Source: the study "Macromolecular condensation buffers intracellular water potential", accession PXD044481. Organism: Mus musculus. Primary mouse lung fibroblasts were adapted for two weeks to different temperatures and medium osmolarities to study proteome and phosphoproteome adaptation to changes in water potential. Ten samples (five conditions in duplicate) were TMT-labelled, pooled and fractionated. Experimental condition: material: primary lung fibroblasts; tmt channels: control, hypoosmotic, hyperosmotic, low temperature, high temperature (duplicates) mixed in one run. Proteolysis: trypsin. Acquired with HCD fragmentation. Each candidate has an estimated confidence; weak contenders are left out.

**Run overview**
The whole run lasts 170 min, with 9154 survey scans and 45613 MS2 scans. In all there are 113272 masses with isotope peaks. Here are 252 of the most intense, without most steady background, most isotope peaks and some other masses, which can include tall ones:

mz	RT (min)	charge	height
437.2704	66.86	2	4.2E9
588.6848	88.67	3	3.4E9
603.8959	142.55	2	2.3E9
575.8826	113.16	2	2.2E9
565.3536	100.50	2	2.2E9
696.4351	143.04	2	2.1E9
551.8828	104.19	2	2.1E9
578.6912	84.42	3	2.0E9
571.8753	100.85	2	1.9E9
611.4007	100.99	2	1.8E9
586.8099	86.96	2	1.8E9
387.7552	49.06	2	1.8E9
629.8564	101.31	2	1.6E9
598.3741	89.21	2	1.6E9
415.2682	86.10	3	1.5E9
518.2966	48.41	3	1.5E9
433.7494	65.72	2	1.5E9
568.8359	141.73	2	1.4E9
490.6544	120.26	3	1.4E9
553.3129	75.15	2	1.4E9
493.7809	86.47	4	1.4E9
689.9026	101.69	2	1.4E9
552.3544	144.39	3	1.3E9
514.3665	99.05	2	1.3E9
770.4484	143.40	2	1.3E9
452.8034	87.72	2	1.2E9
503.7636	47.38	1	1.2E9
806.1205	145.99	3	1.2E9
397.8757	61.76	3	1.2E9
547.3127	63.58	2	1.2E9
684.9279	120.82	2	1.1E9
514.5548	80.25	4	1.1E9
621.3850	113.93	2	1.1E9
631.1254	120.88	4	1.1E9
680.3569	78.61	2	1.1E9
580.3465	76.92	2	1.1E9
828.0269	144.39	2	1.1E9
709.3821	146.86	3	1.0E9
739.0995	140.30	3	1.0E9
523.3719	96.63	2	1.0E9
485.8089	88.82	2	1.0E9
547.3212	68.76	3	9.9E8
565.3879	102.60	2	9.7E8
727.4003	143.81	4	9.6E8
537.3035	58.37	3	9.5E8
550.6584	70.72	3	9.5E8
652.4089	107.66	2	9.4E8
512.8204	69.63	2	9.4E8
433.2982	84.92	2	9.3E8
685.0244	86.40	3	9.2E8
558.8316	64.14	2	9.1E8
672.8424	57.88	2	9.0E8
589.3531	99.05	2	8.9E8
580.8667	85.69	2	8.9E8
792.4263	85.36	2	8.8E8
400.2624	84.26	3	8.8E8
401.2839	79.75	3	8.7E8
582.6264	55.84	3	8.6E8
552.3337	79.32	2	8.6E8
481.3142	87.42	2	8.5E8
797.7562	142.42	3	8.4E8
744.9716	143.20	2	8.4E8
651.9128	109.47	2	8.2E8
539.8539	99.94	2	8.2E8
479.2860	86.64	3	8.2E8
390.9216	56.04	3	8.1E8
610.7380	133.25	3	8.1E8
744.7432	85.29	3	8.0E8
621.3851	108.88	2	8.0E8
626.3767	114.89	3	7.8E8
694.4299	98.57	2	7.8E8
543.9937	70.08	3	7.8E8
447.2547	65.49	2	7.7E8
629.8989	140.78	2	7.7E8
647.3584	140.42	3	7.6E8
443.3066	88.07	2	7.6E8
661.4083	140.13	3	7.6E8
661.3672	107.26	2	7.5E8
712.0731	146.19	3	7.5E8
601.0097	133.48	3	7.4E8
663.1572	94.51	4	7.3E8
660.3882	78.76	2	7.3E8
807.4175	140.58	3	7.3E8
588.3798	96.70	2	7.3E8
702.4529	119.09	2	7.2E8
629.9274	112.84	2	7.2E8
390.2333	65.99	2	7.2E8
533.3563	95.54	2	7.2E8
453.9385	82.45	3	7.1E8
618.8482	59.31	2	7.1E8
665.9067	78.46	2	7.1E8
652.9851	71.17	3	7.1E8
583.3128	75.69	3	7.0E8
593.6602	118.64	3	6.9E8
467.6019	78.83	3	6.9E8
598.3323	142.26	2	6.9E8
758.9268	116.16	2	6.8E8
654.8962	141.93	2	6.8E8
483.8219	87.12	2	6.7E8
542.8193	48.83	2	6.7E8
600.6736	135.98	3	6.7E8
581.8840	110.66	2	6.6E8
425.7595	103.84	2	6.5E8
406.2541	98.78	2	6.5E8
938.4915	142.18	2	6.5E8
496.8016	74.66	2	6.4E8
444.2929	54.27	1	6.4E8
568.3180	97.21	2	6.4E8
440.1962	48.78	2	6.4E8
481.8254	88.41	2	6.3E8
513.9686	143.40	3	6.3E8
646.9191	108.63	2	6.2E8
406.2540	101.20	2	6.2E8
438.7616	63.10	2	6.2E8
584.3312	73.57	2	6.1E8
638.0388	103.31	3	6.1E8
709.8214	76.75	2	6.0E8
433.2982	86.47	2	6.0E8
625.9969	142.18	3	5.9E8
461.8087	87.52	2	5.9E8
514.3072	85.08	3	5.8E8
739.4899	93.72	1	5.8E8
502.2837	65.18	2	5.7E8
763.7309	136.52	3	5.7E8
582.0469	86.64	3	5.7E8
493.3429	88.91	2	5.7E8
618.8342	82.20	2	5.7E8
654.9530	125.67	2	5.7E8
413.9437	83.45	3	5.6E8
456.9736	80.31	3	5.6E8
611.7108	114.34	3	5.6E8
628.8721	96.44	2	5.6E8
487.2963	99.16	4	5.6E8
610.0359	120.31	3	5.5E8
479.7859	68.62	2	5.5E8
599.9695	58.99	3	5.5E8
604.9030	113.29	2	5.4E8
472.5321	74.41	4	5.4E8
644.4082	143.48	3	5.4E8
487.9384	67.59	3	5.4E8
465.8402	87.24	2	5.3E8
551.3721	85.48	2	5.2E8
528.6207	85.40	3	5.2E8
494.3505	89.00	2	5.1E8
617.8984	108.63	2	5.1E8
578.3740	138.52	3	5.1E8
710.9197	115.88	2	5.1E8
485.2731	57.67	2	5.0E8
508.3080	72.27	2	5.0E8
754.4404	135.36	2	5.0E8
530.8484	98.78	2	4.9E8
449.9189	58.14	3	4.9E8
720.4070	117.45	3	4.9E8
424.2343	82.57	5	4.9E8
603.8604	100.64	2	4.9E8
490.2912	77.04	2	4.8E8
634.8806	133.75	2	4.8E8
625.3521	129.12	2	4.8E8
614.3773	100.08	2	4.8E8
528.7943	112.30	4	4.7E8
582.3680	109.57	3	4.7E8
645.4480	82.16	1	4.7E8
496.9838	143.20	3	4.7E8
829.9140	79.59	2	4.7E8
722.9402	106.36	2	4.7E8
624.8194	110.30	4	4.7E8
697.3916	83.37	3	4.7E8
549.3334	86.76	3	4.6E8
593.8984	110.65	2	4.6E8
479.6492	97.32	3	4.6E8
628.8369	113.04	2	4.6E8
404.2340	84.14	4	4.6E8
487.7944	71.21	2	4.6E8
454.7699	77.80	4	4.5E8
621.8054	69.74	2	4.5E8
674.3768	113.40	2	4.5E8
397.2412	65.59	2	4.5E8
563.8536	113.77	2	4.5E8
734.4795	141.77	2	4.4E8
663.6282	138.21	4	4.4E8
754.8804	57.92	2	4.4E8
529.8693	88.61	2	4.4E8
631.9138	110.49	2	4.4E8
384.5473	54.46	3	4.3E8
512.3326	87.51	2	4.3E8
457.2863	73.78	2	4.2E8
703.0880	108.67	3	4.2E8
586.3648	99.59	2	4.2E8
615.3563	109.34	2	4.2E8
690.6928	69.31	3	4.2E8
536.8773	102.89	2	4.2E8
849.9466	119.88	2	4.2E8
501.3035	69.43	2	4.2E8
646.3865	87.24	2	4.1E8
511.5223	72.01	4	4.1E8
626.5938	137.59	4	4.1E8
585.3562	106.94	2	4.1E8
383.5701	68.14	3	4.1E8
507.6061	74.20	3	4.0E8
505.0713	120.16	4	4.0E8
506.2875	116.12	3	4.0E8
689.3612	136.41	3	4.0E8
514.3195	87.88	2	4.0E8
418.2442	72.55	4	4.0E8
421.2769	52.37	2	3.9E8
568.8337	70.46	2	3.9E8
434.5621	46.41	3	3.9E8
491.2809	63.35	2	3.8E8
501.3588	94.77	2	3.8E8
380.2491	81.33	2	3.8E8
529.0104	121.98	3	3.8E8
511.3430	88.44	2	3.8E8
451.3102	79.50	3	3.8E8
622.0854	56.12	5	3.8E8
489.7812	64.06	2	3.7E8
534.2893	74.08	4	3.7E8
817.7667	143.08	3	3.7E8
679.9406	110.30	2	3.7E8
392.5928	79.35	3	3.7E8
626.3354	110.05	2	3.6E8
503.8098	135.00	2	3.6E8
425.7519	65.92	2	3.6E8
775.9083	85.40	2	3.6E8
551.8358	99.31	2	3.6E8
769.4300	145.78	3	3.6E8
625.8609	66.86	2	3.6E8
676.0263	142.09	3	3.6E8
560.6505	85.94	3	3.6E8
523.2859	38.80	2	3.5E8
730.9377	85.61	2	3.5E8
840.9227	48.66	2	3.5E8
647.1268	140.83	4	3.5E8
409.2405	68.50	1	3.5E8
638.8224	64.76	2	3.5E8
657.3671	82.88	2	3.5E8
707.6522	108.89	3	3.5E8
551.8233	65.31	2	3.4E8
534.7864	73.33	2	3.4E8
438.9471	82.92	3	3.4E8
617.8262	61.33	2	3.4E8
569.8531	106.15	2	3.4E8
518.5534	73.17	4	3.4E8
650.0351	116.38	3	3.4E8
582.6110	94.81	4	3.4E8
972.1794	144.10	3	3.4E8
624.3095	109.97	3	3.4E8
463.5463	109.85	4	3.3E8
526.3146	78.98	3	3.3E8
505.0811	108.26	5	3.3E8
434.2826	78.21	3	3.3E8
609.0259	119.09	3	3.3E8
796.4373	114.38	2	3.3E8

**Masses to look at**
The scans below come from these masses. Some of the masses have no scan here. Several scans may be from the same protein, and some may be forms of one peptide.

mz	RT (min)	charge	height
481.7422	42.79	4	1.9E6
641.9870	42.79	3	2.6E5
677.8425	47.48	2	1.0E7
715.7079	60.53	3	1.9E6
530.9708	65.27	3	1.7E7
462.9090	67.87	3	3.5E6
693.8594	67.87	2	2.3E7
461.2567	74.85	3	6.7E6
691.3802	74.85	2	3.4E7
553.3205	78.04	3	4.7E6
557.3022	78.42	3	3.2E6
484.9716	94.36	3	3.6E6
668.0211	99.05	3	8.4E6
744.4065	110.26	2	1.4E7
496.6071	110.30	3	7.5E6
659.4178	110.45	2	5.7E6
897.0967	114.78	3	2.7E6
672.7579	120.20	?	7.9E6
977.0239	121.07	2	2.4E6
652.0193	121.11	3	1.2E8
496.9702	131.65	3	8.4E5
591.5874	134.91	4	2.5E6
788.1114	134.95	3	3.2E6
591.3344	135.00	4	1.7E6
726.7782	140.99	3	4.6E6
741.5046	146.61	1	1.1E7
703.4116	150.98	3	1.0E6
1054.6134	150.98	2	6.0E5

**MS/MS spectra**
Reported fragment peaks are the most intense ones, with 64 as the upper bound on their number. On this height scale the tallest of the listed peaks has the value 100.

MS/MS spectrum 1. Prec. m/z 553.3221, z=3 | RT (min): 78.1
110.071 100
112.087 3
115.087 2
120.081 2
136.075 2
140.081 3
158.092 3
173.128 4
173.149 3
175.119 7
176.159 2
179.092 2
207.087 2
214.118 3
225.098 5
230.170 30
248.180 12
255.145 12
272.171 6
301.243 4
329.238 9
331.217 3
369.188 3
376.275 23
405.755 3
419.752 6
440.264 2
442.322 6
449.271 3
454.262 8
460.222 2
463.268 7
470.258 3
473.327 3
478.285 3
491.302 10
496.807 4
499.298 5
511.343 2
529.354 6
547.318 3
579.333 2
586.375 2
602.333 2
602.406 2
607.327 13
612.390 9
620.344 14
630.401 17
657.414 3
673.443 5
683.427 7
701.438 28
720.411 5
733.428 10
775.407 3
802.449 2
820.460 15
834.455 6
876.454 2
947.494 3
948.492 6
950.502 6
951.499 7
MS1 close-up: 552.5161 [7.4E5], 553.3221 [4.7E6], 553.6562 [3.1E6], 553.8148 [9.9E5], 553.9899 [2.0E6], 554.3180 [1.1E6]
Interpretation: (tmt)-VISTAHSLEDK(tmt), 99%
From: Quinone oxidoreductase-like protein 1 (Cryzl1, Q921W4)
Peak identities:
110.071  imm H
207.087  int(HS-H2O)
225.098  int(HS)
230.170  intact tag
301.243  a1+
329.238  b1+
376.275  y1+
419.752  b6++
442.322  b2+
454.262  b7-H2O++
463.268  b7++
470.258  y6-H2O++
491.302  y2+
511.343  b3-H2O+
529.354  b3+
547.318  precursor-H2O+++
602.333  y3-H2O+
602.406  a4+
612.390  b4-H2O+
620.344  y3+
630.401  b4+
673.443  a5+
683.427  b5-H2O+
701.438  b5+
733.428  y4+
802.449  y5-H2O+
820.460  y5+

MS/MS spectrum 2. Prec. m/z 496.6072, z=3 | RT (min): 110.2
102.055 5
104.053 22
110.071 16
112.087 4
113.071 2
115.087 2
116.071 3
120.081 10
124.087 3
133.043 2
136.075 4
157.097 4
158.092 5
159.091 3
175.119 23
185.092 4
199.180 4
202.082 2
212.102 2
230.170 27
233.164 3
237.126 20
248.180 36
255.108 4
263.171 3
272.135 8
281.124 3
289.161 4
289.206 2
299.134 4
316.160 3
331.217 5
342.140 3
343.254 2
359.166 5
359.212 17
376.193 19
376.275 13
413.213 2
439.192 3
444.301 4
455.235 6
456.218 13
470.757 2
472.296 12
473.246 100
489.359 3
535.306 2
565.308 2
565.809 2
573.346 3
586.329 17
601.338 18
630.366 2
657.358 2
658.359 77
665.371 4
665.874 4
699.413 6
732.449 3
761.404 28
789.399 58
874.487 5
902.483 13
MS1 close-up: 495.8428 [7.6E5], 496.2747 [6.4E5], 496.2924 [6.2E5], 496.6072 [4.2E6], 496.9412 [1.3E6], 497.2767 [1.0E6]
Interpretation: (tmt)-ELEGMLLPSNR, 99%
From: Protein OS-9 (Os9, Q8K2C7)
Peak identities:
102.055  imm E
104.053  imm M
112.087  imm R-NH3
157.097  int(PS-CO)
158.092  y1-NH3+
175.119  y1+
185.092  int(PS)
202.082  int(SN)
230.170  intact tag
237.126  y4++
272.135  y2-NH3+
281.124  int(PSN-H2O)
289.161  y2+
299.134  int(PSN)
331.217  a1+
359.166  y3-NH3+
359.212  b1+
376.193  y3+
444.301  a2+
455.235  y4-H2O+
456.218  y4-NH3+
472.296  b2+
473.246  y4+
565.308  y10++
565.809  y10++ isotope
573.346  a3+
586.329  y5+
601.338  b3+
630.366  a4+
658.359  b4+
699.413  y6+
761.404  a5+
789.399  b5+
874.487  a6+
902.483  b6+

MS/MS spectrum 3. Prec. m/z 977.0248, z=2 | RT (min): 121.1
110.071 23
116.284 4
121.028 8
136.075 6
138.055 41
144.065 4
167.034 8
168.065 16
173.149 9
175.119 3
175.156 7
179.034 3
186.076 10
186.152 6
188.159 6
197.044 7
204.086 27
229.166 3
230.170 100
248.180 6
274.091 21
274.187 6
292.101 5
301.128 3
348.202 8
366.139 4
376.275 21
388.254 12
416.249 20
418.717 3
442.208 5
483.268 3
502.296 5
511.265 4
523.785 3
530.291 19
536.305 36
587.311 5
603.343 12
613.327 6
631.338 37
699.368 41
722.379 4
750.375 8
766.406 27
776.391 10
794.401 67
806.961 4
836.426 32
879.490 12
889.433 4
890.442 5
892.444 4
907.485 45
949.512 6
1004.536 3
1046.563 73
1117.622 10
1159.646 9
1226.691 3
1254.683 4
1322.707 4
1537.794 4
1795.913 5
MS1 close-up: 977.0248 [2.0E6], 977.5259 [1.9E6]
Interpretation: (tmt)-WNTYIPLHYC(cam)K(tmt), 99%
From: Starch-binding domain-containing protein 1 (Stbd1, Q8C7E7)
Peak identities:
110.071  imm H
136.075  imm Y
230.170  intact tag
301.128  int(HY)
348.202  int(PLH)
376.275  y1+
388.254  a1+
416.249  b1+
502.296  a2+
511.265  int(PLHY)
523.785  y6++
530.291  b2+
536.305  y2+
603.343  a3+
613.327  b3-H2O+
631.338  b3+
699.368  y3+
766.406  a4+
776.391  b4-H2O+
794.401  b4+
836.426  y4+
879.490  a5+
907.485  b5+
949.512  y5+
1004.536  b6+
1046.563  y6+
1117.622  b7+
1159.646  y7+
1226.691  a8+
1254.683  b8+
1322.707  y8+
1537.794  y10+

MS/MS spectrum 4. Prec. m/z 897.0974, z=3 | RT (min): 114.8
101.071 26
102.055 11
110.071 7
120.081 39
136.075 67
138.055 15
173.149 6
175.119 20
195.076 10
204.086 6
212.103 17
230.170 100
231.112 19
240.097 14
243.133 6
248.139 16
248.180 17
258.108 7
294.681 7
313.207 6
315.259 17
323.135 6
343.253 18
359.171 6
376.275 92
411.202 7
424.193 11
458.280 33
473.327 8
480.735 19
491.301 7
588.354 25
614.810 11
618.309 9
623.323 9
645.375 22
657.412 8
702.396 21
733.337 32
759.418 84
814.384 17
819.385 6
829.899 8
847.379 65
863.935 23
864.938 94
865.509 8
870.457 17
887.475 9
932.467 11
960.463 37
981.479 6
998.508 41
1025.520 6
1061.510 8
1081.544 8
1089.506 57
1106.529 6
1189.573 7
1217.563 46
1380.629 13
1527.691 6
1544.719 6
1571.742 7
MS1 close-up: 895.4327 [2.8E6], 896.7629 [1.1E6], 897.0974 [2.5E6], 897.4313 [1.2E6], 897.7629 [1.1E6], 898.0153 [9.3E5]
Interpretation: (tmt)-IDC(cam)DNLEQYFM(ox)QQGGGPDK(tmt), 90%
From: ATP-dependent RNA helicase DDX1 (Ddx1, Q91VR5)
Peak identities:
101.071  imm Q
102.055  imm E
120.081  imm F
136.075  imm Y
212.103  int(GGP)
230.170  intact tag
240.097  int(EQ-H2O)
243.133  int(LE)
258.108  int(EQ)
294.681  y3++
315.259  a1+
343.253  b1+
376.275  y1+
458.280  b2+
491.301  y2+
588.354  y3+
618.309  b3+
645.375  y4+
702.396  y5+
733.337  b4+
759.418  y6+
819.385  a5+
847.379  b5+
870.457  y7-NH3+
887.475  y7+
932.467  a6+
960.463  b6+
998.508  y8-NH3+
1061.510  a7+
1089.506  b7+
1189.573  a8+
1217.563  b8+
1380.629  b9+
1527.691  b10+

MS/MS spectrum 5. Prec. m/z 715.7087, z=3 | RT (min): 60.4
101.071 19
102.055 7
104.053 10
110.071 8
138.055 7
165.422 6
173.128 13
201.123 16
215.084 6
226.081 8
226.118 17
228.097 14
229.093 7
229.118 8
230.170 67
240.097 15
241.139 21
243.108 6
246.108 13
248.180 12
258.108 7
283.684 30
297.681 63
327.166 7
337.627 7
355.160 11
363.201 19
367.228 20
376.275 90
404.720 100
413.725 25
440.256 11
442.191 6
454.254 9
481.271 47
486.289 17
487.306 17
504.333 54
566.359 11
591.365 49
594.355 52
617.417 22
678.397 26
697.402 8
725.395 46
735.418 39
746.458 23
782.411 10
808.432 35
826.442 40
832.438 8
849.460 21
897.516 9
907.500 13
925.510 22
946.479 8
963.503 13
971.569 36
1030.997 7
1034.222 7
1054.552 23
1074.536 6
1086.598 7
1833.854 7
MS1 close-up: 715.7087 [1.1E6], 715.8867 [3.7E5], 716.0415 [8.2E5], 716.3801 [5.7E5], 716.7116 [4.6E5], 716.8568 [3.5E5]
Interpretation: (tmt)-HNLMTVEQNNGSSQK(tmt), 99%
From: Serine/threonine-protein kinase PRP4 homolog (Prp4k, Q61136)
Peak identities:
101.071  imm Q
102.055  imm E
104.053  imm M
110.071  imm H
173.128  int(TV-CO)
201.123  int(TV)
229.093  int(NN)
229.118  int(VE)
230.170  intact tag
240.097  int(EQ-H2O)
241.139  b2++
243.108  int(QN)
258.108  int(EQ)
297.681  b3++
363.201  b4++
367.228  b1+
376.275  y1+
404.720  b5-H2O++
413.725  b5++
454.254  b6-H2O++
481.271  b2+
487.306  y2-NH3+
504.333  y2+
566.359  a3+
591.365  y3+
594.355  b3+
678.397  y4+
697.402  a4+
725.395  b4+
735.418  y5+
808.432  b5-H2O+
826.442  b5+
832.438  y6-NH3+
849.460  y6+
897.516  a6+
907.500  b6-H2O+
925.510  b6+
946.479  y7-NH3+
963.503  y7+
1054.552  b7+
1074.536  y8-NH3+

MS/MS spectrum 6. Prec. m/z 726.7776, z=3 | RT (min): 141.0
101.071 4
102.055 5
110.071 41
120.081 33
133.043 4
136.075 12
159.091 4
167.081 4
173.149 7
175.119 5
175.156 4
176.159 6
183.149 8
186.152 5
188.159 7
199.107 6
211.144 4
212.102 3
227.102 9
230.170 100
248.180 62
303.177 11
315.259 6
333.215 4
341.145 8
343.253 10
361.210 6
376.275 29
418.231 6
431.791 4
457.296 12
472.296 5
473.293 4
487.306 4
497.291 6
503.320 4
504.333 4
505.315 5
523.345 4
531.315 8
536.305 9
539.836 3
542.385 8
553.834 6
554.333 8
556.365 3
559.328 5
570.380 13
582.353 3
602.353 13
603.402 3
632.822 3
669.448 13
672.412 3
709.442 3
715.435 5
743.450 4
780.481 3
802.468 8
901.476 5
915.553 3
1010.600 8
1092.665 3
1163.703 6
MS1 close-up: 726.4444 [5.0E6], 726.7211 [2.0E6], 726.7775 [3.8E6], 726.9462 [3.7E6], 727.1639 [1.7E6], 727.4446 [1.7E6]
Interpretation: (tmt)-MGLAISLVATEK(tmt)EK(tmt) picked at isotope +1, 99%
From: ATP-dependent RNA helicase DDX1 (Ddx1, Q91VR5)
Peak identities:
102.055  imm E
230.170  intact tag
333.215  a1+
361.210  b1+
376.275  y1+
418.231  b2+
431.791  y3++
487.306  y2-H2O+
503.320  a3+
505.315  y2+
531.315  b3+
582.353  y6++
602.353  b4+
715.435  b5+
802.468  b6+
915.553  b7+
1092.665  y5+
1163.703  y6+

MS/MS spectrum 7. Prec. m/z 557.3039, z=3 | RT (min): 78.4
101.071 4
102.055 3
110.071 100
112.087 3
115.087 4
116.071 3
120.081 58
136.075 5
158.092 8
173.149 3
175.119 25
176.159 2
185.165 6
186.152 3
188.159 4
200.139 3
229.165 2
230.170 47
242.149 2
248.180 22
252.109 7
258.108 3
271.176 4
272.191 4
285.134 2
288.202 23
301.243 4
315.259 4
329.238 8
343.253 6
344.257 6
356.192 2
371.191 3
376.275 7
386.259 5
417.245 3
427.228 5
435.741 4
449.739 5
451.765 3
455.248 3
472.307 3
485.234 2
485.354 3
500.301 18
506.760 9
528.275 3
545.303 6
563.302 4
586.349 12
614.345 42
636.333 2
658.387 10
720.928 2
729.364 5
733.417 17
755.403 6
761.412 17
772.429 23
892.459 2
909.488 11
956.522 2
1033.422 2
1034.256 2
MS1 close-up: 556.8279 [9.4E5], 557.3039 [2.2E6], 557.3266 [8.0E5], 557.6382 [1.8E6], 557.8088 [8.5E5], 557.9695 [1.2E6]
Interpretation: (tmt)-VGNNFHNLQEIR, 99%
From: Anaphase-promoting complex subunit 10 (Anapc10, Q8K2H6)
Peak identities:
101.071  imm Q
102.055  imm E
110.071  imm H
112.087  imm R-NH3
120.081  imm F
158.092  y1-NH3+
175.119  y1+
230.170  intact tag
242.149  int(LQ)
252.109  int(HN)
258.108  int(QE)
271.176  y2-NH3+
285.134  int(FH)
288.202  y2+
301.243  a1+
329.238  b1+
356.192  int(NLQ)
371.191  int(LQE)
386.259  b2+
417.245  y3+
449.739  b6++
455.248  y7++
472.307  a3+
485.234  int(NLQE)
500.301  b3+
506.760  b7++
528.275  y4-NH3+
545.303  y4+
563.302  b8++
586.349  a4+
614.345  b4+
658.387  y5+
733.417  a5+
755.403  y6-NH3+
761.412  b5+
772.429  y6+
892.459  y7-NH3+
909.488  y7+

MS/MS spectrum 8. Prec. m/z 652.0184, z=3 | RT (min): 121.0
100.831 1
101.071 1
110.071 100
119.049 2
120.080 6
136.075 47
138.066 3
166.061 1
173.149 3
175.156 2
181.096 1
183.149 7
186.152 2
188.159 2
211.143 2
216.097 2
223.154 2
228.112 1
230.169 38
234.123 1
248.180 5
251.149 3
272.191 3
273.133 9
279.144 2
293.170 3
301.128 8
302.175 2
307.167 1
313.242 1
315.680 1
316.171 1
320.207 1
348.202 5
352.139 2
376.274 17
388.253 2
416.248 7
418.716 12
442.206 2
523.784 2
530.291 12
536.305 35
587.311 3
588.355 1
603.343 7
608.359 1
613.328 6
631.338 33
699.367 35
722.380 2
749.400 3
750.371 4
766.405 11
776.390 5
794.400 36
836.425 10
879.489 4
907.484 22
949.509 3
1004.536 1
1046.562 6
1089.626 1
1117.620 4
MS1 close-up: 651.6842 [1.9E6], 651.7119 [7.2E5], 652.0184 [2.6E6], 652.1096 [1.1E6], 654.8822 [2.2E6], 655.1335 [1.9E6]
Interpretation: (tmt)-WNTYIPLHYC(cam)K(tmt) picked at isotope +1, 99%
From: Starch-binding domain-containing protein 1 (Stbd1, Q8C7E7)
Peak identities:
110.071  imm H
136.075  imm Y
183.149  int(IP-CO)
211.143  int(IP)
216.097  int(NT)
223.154  int(LH-CO)
230.169  intact tag
251.149  int(LH)
273.133  int(HY-CO)
301.128  int(HY)
348.202  int(PLH)
376.274  y1+
388.253  a1+
416.248  b1+
418.716  y4++
523.784  y6++
530.291  b2+
536.305  y2+
603.343  a3+
613.328  b3-H2O+
631.338  b3+
699.367  y3+
766.405  a4+
776.390  b4-H2O+
794.400  b4+
836.425  y4+
879.489  a5+
907.484  b5+
949.509  y5+
1004.536  b6+
1046.562  y6+
1089.626  a7+
1117.620  b7+

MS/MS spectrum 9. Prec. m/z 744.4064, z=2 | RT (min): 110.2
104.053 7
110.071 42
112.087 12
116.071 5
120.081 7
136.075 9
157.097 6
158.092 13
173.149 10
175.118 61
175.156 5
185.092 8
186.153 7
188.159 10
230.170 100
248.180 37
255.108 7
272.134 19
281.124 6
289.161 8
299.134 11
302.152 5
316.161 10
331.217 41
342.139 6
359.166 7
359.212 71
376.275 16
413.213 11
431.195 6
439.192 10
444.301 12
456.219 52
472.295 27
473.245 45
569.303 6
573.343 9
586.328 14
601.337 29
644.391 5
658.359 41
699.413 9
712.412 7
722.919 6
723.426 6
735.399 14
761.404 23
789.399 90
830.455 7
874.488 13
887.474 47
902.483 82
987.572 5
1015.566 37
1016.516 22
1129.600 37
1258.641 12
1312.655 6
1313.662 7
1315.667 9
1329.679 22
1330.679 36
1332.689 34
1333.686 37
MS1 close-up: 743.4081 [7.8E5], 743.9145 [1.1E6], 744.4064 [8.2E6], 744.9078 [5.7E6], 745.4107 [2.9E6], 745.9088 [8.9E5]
The same neutral mass as scan 2, in a different charge state and at about the same time. Shared peaks include scan 2's b4+, b5+, b6+, y1+, y2+, y4+, y5+ and y6+.
Interpretation: (tmt)-ELEGMLLPSNR, 99%
From: Protein OS-9 (Os9, Q8K2C7)
Peak identities:
104.053  imm M
112.087  imm R-NH3
157.097  int(PS-CO)
158.092  y1-NH3+
175.118  y1+
185.092  int(PS)
230.170  intact tag
272.134  y2-NH3+
281.124  int(PSN-H2O)
289.161  y2+
299.134  int(PSN)
302.152  int(GML)
331.217  a1+
359.166  y3-NH3+
359.212  b1+
431.195  int(LEGM)
444.301  a2+
456.219  y4-NH3+
472.295  b2+
473.245  y4+
569.303  y5-NH3+
573.343  a3+
586.328  y5+
601.337  b3+
658.359  b4+
699.413  y6+
735.399  precursor-H2O++
761.404  a5+
789.399  b5+
830.455  y7+
874.488  a6+
887.474  y8+
902.483  b6+
987.572  a7+
1015.566  b7+
1016.516  y9+
1129.600  y10+

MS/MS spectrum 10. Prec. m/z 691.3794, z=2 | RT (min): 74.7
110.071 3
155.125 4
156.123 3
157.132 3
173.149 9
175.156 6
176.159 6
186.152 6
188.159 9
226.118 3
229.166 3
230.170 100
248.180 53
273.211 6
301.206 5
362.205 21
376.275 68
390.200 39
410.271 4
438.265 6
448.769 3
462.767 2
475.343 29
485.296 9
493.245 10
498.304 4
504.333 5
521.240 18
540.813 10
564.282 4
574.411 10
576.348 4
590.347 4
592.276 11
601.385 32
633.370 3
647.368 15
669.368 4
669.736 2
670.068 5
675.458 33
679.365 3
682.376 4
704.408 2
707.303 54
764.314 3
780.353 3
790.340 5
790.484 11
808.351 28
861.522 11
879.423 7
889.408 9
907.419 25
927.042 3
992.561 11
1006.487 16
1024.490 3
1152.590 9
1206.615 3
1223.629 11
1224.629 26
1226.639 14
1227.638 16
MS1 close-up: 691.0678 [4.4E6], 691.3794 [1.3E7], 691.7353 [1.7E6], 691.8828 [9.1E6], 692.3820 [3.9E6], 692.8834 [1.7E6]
Interpretation: (tmt)-C(cam)MADTVVK(tmt), 99%
From: MICOS complex subunit Mic10 (Micos10, Q7TNS2)
Peak identities:
230.170  intact tag
362.205  a1+
376.275  y1+
390.200  b1+
475.343  y2+
493.245  a2+
521.240  b2+
564.282  a3+
574.411  y3+
592.276  b3+
675.458  y4+
682.376  precursor-H2O++
707.303  b4+
780.353  a5+
790.340  b5-H2O+
790.484  y5+
808.351  b5+
861.522  y6+
879.423  a6+
889.408  b6-H2O+
907.419  b6+
992.561  y7+
1006.487  b7+

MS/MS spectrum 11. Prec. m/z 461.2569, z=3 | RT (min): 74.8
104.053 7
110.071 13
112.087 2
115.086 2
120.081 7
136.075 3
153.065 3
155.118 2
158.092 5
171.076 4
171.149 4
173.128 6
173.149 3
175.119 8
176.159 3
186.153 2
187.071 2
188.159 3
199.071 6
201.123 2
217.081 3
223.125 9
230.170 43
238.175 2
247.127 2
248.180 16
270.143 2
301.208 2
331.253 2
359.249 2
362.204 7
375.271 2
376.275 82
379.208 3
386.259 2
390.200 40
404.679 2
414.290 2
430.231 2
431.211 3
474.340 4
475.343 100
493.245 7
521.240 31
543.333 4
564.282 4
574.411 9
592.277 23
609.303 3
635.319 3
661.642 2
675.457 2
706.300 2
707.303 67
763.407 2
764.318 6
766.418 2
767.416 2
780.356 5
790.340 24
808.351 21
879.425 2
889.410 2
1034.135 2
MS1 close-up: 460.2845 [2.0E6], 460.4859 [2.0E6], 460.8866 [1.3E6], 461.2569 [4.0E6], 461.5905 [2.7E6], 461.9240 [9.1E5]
Same neutral mass as scan 10, in a different charge state and at about the same time. The peaks in common include scan 10's b2+, b3+, b4+, b5+, y1+, y2+, y3+ and y4+.
Interpretation: (tmt)-C(cam)MADTVVK(tmt), 99%
From: MICOS complex subunit Mic10 (Micos10, Q7TNS2)
Peak identities:
104.053  imm M
173.128  int(TV-CO)
187.071  int(AD)
199.071  int(DT-H2O)
201.123  int(TV)
217.081  int(DT)
230.170  intact tag
238.175  y2++
359.249  y1-NH3+
362.204  a1+
376.275  y1+
390.200  b1+
475.343  y2+
493.245  a2+
521.240  b2+
564.282  a3+
574.411  y3+
592.277  b3+
675.457  y4+
707.303  b4+
780.356  a5+
790.340  b5-H2O+
808.351  b5+
889.410  b6-H2O+

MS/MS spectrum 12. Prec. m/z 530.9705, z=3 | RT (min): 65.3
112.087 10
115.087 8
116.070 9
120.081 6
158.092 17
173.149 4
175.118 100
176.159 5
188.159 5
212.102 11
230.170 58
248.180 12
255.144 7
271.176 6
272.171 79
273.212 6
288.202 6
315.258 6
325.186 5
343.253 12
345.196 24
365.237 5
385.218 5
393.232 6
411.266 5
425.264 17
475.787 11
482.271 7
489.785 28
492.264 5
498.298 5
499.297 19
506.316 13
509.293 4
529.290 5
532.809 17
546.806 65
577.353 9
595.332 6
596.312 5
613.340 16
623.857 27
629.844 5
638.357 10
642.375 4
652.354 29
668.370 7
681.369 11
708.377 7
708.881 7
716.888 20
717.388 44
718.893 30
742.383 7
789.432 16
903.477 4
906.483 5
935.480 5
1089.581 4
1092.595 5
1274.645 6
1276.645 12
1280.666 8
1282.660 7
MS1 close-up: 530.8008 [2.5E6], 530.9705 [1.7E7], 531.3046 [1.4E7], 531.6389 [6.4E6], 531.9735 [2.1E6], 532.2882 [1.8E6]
Interpretation: (tmt)-DFK(tmt)ENPNLR, 99%
From: Serine/threonine-protein kinase PRP4 homolog (Prp4k, Q61136)
Peak identities:
112.087  imm R-NH3
120.081  imm F
158.092  y1-NH3+
175.118  y1+
212.102  int(NP)
230.170  intact tag
271.176  y2-NH3+
288.202  y2+
325.186  int(PNL)
345.196  b1+
385.218  y3-NH3+
425.264  b3++
482.271  y4-NH3+
489.785  b4++
492.264  b2+
499.297  y4+
546.806  b5++
595.332  b6++
596.312  y5-NH3+
613.340  y5+
623.857  y8++
652.354  b7++
742.383  y6+

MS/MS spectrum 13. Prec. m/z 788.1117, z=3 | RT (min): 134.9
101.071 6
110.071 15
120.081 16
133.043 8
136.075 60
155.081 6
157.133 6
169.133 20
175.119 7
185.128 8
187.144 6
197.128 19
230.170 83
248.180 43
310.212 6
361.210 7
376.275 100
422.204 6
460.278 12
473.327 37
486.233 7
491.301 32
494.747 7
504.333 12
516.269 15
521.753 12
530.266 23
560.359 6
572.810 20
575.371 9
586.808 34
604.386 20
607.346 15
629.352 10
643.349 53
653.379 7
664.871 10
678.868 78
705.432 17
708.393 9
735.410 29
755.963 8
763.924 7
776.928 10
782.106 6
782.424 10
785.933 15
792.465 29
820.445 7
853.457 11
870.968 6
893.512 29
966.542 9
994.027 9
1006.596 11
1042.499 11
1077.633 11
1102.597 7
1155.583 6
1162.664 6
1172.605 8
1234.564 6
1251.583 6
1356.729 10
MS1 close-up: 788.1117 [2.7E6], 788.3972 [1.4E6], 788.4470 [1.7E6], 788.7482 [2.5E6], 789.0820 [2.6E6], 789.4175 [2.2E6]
Interpretation: (tmt)-ESEREQAILALTSTLDK(tmt), 99%
From: Protein OS-9 (Os9, Q8K2C7)
Peak identities:
101.071  imm Q
157.133  int(AI-CO)
185.128  int(AI)
230.170  intact tag
376.275  y1+
422.204  b5-NH3++
486.233  b6-NH3++
491.301  y2+
494.747  b6++
521.753  b7-NH3++
530.266  b7++
586.808  b8++
604.386  y3+
643.349  b9++
678.868  b10++
705.432  y4+
735.410  b11++
776.928  b12-H2O++
782.106  precursor-H2O+++
785.933  b12++
792.465  y5+
820.445  b13-H2O++
870.968  b14-H2O++
893.512  y6+
994.027  b16++
1006.596  y7+
1042.499  b7-NH3+
1077.633  y8+
1155.583  b8-NH3+
1172.605  b8+
1356.729  b10+

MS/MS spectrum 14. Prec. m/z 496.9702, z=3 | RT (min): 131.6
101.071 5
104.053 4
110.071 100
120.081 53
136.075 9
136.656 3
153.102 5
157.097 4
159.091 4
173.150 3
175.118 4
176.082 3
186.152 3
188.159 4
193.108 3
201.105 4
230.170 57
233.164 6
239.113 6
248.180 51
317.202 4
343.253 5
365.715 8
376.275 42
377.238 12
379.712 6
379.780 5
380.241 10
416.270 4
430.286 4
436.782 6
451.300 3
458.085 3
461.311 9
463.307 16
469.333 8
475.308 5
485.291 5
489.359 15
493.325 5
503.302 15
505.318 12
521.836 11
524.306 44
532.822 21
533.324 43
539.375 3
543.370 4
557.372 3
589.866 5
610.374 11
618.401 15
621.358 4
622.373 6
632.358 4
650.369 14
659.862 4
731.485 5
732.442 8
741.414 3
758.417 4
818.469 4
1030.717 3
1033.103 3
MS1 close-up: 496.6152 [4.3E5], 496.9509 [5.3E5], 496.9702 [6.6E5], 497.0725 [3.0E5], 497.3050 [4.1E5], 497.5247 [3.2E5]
Interpretation: (tmt)-FFPHILEK(tmt), 99%
From: DNA replication complex GINS protein SLD5 (Gins4, Q99LZ3)
Peak identities:
110.071  imm H
120.081  imm F
230.170  intact tag
376.275  y1+
377.238  b1+
379.712  b4++
505.318  y2+
524.306  b2+
618.401  y3+
621.358  b3+
731.485  y4+
758.417  b4+

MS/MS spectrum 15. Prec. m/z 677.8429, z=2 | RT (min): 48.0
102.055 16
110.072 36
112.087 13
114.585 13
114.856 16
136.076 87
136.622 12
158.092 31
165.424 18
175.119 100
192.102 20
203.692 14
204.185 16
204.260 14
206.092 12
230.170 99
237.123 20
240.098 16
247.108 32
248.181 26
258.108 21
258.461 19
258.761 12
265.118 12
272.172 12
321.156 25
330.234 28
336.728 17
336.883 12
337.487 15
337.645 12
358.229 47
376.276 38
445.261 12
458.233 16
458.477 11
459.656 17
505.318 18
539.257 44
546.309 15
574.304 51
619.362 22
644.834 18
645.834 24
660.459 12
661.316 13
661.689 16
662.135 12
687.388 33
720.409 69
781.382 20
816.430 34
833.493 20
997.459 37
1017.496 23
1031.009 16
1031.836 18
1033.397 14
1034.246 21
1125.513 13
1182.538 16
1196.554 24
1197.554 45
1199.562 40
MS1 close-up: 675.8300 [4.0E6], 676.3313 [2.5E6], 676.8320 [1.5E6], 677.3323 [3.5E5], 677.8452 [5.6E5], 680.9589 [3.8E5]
Interpretation: (tmt)-QSELESNYR, 99%
From: Protein OS-9 (Os9, Q8K2C7)
Peak identities:
102.055  imm E
112.087  imm R-NH3
136.076  imm Y
158.092  y1-NH3+
175.119  y1+
230.170  intact tag
321.156  y2-NH3+
330.234  a1+
358.229  b1+
445.261  b2+
539.257  y4+
546.309  a3+
574.304  b3+
687.388  b4+
781.382  y6+
816.430  b5+
997.459  y8+
1017.496  b7+

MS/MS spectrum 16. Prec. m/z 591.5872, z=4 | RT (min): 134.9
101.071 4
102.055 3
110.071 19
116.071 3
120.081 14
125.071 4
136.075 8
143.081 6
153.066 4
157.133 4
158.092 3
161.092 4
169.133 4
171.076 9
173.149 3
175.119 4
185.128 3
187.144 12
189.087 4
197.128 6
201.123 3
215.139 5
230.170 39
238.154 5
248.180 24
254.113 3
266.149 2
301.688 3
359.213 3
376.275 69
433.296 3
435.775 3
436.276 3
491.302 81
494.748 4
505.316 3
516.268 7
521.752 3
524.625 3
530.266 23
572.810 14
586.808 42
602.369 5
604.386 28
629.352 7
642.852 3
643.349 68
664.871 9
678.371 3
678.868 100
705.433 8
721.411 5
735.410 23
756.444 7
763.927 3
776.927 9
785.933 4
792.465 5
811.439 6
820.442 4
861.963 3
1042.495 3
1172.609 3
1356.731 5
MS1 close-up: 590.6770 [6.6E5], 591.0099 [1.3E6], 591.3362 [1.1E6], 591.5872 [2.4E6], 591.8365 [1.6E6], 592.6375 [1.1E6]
Interpretation: (tmt)-ESEREQAILALTSTLDK(tmt) picked at isotope +1, 99%
From: Protein OS-9 (Os9, Q8K2C7)
Peak identities:
101.071  imm Q
102.055  imm E
157.133  int(AI-CO)
161.092  int(TS-CO)
171.076  int(TS-H2O)
185.128  int(AI)
187.144  int(LT-CO)
189.087  int(TS)
197.128  int(LT-H2O)
215.139  int(LT)
230.170  intact tag
359.213  b1+
376.275  y1+
491.302  y2+
494.748  b6++
521.752  b7-NH3++
530.266  b7++
586.808  b8++
604.386  y3+
643.349  b9++
678.868  b10++
705.433  y4+
735.410  b11++
776.927  b12-H2O++
785.933  b12++
792.465  y5+
820.442  b13-H2O++
1042.495  b7-NH3+
1172.609  b8+
1356.731  b10+

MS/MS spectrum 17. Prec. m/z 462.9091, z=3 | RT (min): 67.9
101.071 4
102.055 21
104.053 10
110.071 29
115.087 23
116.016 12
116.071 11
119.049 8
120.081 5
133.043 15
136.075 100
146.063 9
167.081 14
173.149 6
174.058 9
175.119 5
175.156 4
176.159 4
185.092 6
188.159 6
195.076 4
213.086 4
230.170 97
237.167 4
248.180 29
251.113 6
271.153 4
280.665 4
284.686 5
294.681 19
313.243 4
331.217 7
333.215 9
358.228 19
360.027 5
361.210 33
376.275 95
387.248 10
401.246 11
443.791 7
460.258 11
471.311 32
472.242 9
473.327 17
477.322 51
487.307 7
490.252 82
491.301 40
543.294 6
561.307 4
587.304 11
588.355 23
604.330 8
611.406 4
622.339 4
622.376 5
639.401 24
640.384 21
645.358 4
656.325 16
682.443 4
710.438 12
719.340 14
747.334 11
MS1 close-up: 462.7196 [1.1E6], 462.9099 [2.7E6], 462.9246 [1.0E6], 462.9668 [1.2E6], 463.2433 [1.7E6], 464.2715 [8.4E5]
Interpretation: (tmt)-MEPC(cam)YTK(tmt), 99%
From: Protein Niban 1 (Niban1, Q3UW53)
Peak identities:
102.055  imm E
104.053  imm M
133.043  imm C(cam)
136.075  imm Y
230.170  intact tag
333.215  a1+
361.210  b1+
376.275  y1+
472.242  b2-H2O+
477.322  y2+
490.252  b2+
587.304  b3+
622.376  y3-H2O+
640.384  y3+
719.340  a4+
747.334  b4+

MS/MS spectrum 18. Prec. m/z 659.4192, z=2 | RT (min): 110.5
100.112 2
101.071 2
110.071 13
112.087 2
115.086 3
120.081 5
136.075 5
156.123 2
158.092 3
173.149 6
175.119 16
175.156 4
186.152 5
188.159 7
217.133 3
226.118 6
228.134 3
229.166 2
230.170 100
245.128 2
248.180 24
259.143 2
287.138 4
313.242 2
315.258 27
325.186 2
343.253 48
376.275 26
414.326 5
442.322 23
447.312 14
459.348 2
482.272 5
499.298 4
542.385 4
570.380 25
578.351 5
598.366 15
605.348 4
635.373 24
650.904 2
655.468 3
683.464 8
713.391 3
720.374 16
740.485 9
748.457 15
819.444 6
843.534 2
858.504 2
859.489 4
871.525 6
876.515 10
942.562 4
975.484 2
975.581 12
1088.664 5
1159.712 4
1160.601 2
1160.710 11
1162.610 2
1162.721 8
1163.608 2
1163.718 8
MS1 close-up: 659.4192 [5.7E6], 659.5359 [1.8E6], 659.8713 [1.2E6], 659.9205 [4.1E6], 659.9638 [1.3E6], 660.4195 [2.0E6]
Interpretation: (tmt)-LVQLGMAK(tmt), 99%
From: Sacsin (Sacs, Q9JLC8)
Peak identities:
101.071  imm Q
228.134  int(VQ)
230.170  intact tag
315.258  a1+
343.253  b1+
376.275  y1+
414.326  a2+
442.322  b2+
447.312  y2+
542.385  a3+
570.380  b3+
578.351  y3+
635.373  y4+
650.904  precursor-NH3++
655.468  a4+
683.464  b4+
740.485  b5+
748.457  y5+
843.534  a6+
859.489  y6-NH3+
871.525  b6+
876.515  y6+
942.562  b7+
975.581  y7+
Looks chimeric with: (tmt)-LFDDVPQVR/2 at m/z 659.37, with y1+ 175.119, y4+ 499.298, y5+ 598.366, b3+ 605.348, y6+ 713.391, b4+ 720.374, b5+ 819.444, y8+ 975.484

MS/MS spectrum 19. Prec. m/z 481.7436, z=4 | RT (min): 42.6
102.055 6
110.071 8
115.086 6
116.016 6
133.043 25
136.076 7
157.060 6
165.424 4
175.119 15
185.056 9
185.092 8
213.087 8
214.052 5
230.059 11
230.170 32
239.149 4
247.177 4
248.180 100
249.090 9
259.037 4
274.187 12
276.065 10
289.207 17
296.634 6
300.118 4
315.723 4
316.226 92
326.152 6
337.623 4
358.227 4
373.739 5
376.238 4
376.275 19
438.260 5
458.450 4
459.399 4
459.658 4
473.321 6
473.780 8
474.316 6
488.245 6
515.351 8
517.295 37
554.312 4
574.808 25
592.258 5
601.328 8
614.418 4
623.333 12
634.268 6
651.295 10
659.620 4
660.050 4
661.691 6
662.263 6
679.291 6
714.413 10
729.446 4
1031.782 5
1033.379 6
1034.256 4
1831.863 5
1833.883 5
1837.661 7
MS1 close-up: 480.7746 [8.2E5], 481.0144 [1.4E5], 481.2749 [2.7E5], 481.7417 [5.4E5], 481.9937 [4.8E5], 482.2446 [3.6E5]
Interpretation: (tmt)-C(cam)DSSPDSAEDVRK(tmt), 99%
From: Alpha-2-HS-glycoprotein (AHSG, P12763, Bos taurus), a common contaminant
Peak identities:
102.055  imm E
133.043  imm C(cam)
230.170  intact tag
300.118  int(SPD)
316.226  y3++
373.739  y4++
376.275  y1+
438.260  y5++
473.780  y6++
515.351  y2-NH3+
517.295  y7++
574.808  y8++
592.258  b3+
614.418  y3-NH3+
623.333  y9++
651.295  a4+
679.291  b4+
729.446  y4-NH3+

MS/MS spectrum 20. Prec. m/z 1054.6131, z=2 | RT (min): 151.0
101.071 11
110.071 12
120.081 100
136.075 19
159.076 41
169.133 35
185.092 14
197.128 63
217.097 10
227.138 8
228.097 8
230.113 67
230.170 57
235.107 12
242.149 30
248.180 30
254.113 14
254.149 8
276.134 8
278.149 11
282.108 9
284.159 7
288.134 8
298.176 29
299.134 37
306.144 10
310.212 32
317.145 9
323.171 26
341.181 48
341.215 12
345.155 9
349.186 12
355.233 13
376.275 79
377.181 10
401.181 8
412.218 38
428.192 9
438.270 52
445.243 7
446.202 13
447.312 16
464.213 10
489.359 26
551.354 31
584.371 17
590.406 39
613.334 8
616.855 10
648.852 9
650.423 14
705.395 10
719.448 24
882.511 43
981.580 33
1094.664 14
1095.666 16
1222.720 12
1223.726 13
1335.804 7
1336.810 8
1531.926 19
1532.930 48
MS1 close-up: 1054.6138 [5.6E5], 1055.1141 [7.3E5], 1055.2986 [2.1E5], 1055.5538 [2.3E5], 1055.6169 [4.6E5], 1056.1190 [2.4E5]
Interpretation: TGAFSIPVIQIVYETLK(tmt), 99%
From: ATP-dependent RNA helicase DDX1 (Ddx1, Q91VR5)
Peak identities:
101.071  imm Q
120.081  imm F
136.075  imm Y
159.076  b2+
230.113  b3+
230.170  intact tag
276.134  int(GAF)
288.134  int(AFS-H2O)
298.176  int(SIP)
306.144  int(AFS)
310.212  int(IPV)
341.215  int(VIQ)
349.186  a4+
355.233  int(IQI)
376.275  y1+
377.181  b4+
438.270  int(PVIQ)
445.243  int(FSIP)
446.202  b5-H2O+
464.213  b5+
489.359  y2+
551.354  int(PVIQI)
590.406  y3+
650.423  int(PVIQIV)
719.448  y4+
882.511  y5+
981.580  y6+
1094.664  y7+
1095.666  y7+ isotope
1222.720  y8+
1223.726  y8+ isotope
1335.804  y9+
1336.810  y9+ isotope
1531.926  y11+

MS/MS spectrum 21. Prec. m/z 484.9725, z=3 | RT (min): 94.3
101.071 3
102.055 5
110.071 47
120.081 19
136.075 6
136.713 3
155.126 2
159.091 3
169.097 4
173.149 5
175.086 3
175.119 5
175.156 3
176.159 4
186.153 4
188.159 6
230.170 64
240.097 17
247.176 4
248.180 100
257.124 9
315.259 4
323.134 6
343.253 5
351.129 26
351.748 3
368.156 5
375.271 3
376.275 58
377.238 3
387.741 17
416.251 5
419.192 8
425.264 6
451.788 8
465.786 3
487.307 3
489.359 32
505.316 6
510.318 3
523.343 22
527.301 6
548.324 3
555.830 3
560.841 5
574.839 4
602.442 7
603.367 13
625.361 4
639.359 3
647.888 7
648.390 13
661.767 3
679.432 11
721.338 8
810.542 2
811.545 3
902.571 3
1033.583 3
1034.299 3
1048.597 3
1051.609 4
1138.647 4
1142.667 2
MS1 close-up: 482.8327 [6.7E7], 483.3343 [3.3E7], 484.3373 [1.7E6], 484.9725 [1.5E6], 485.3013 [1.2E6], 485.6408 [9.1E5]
Interpretation: M(ox)IRK(tmt)GVFK(tmt), 95%
From: Serine/threonine-protein kinase PRP4 homolog (Prp4k, Q61136)
Peak identities:
120.081  imm F
230.170  intact tag
376.275  y1+
387.741  b4++
416.251  b5++
465.786  b6++
523.343  y2+
679.432  y4+

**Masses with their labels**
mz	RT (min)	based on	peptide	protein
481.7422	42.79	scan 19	(tmt)-C(cam)DSSPDSAEDVRK(tmt)	AHSG of Bos taurus, a contaminant
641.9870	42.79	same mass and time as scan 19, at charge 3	(tmt)-C(cam)DSSPDSAEDVRK(tmt)	AHSG of Bos taurus, a contaminant
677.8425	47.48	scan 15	(tmt)-QSELESNYR	Os9
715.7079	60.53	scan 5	(tmt)-HNLMTVEQNNGSSQK(tmt)	Prp4k
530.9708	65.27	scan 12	(tmt)-DFK(tmt)ENPNLR	Prp4k
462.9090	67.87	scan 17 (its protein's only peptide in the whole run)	(tmt)-MEPC(cam)YTK(tmt)	Niban1 (rests on one peptide)
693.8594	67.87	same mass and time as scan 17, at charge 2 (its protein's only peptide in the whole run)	(tmt)-MEPC(cam)YTK(tmt)	Niban1 (rests on one peptide)
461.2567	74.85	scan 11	(tmt)-C(cam)MADTVVK(tmt)	Micos10
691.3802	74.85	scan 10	(tmt)-C(cam)MADTVVK(tmt)	Micos10
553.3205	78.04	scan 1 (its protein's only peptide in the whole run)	(tmt)-VISTAHSLEDK(tmt)	Cryzl1 (rests on one peptide)
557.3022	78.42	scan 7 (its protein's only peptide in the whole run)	(tmt)-VGNNFHNLQEIR	Anapc10 (rests on one peptide)
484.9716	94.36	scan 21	M(ox)IRK(tmt)GVFK(tmt)	Prp4k
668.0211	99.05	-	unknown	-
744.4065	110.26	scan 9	(tmt)-ELEGMLLPSNR	Os9
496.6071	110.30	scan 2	(tmt)-ELEGMLLPSNR	Os9
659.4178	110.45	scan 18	(tmt)-LVQLGMAK(tmt)	Sacs
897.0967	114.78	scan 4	(tmt)-IDC(cam)DNLEQYFM(ox)QQGGGPDK(tmt)	Ddx1
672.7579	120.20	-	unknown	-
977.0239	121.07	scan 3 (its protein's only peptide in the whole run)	(tmt)-WNTYIPLHYC(cam)K(tmt)	Stbd1 (rests on one peptide)
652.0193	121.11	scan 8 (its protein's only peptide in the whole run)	(tmt)-WNTYIPLHYC(cam)K(tmt) picked at isotope +1	Stbd1 (rests on one peptide)
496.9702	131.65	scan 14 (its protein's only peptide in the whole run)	(tmt)-FFPHILEK(tmt)	Gins4 (rests on one peptide)
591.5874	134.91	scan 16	(tmt)-ESEREQAILALTSTLDK(tmt) picked at isotope +1	Os9
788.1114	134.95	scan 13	(tmt)-ESEREQAILALTSTLDK(tmt)	Os9
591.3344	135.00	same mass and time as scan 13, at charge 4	(tmt)-ESEREQAILALTSTLDK(tmt)	Os9
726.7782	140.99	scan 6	(tmt)-MGLAISLVATEK(tmt)EK(tmt) picked at isotope +1	Ddx1
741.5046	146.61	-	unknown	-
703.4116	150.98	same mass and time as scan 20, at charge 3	TGAFSIPVIQIVYETLK(tmt)	Ddx1
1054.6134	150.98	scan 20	TGAFSIPVIQIVYETLK(tmt)	Ddx1

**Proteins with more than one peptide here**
- Scans 2, 9, 13, 15 and 16: 3 peptides of Protein OS-9 (Os9, Q8K2C7). These scans cover residues 444-454, 488-504 and 645-653 of its 672 residues.
- Scans 4, 6 and 20: 3 peptides of ATP-dependent RNA helicase DDX1 (Ddx1, Q91VR5). These scans cover residues 53-69, 517-535 and 612-625 of its 740 residues.
- Scans 5, 12 and 21: 3 peptides of Serine/threonine-protein kinase PRP4 homolog (Prp4k, Q61136). These scans cover residues 611-625, 657-665 and 912-919 of its 1007 residues.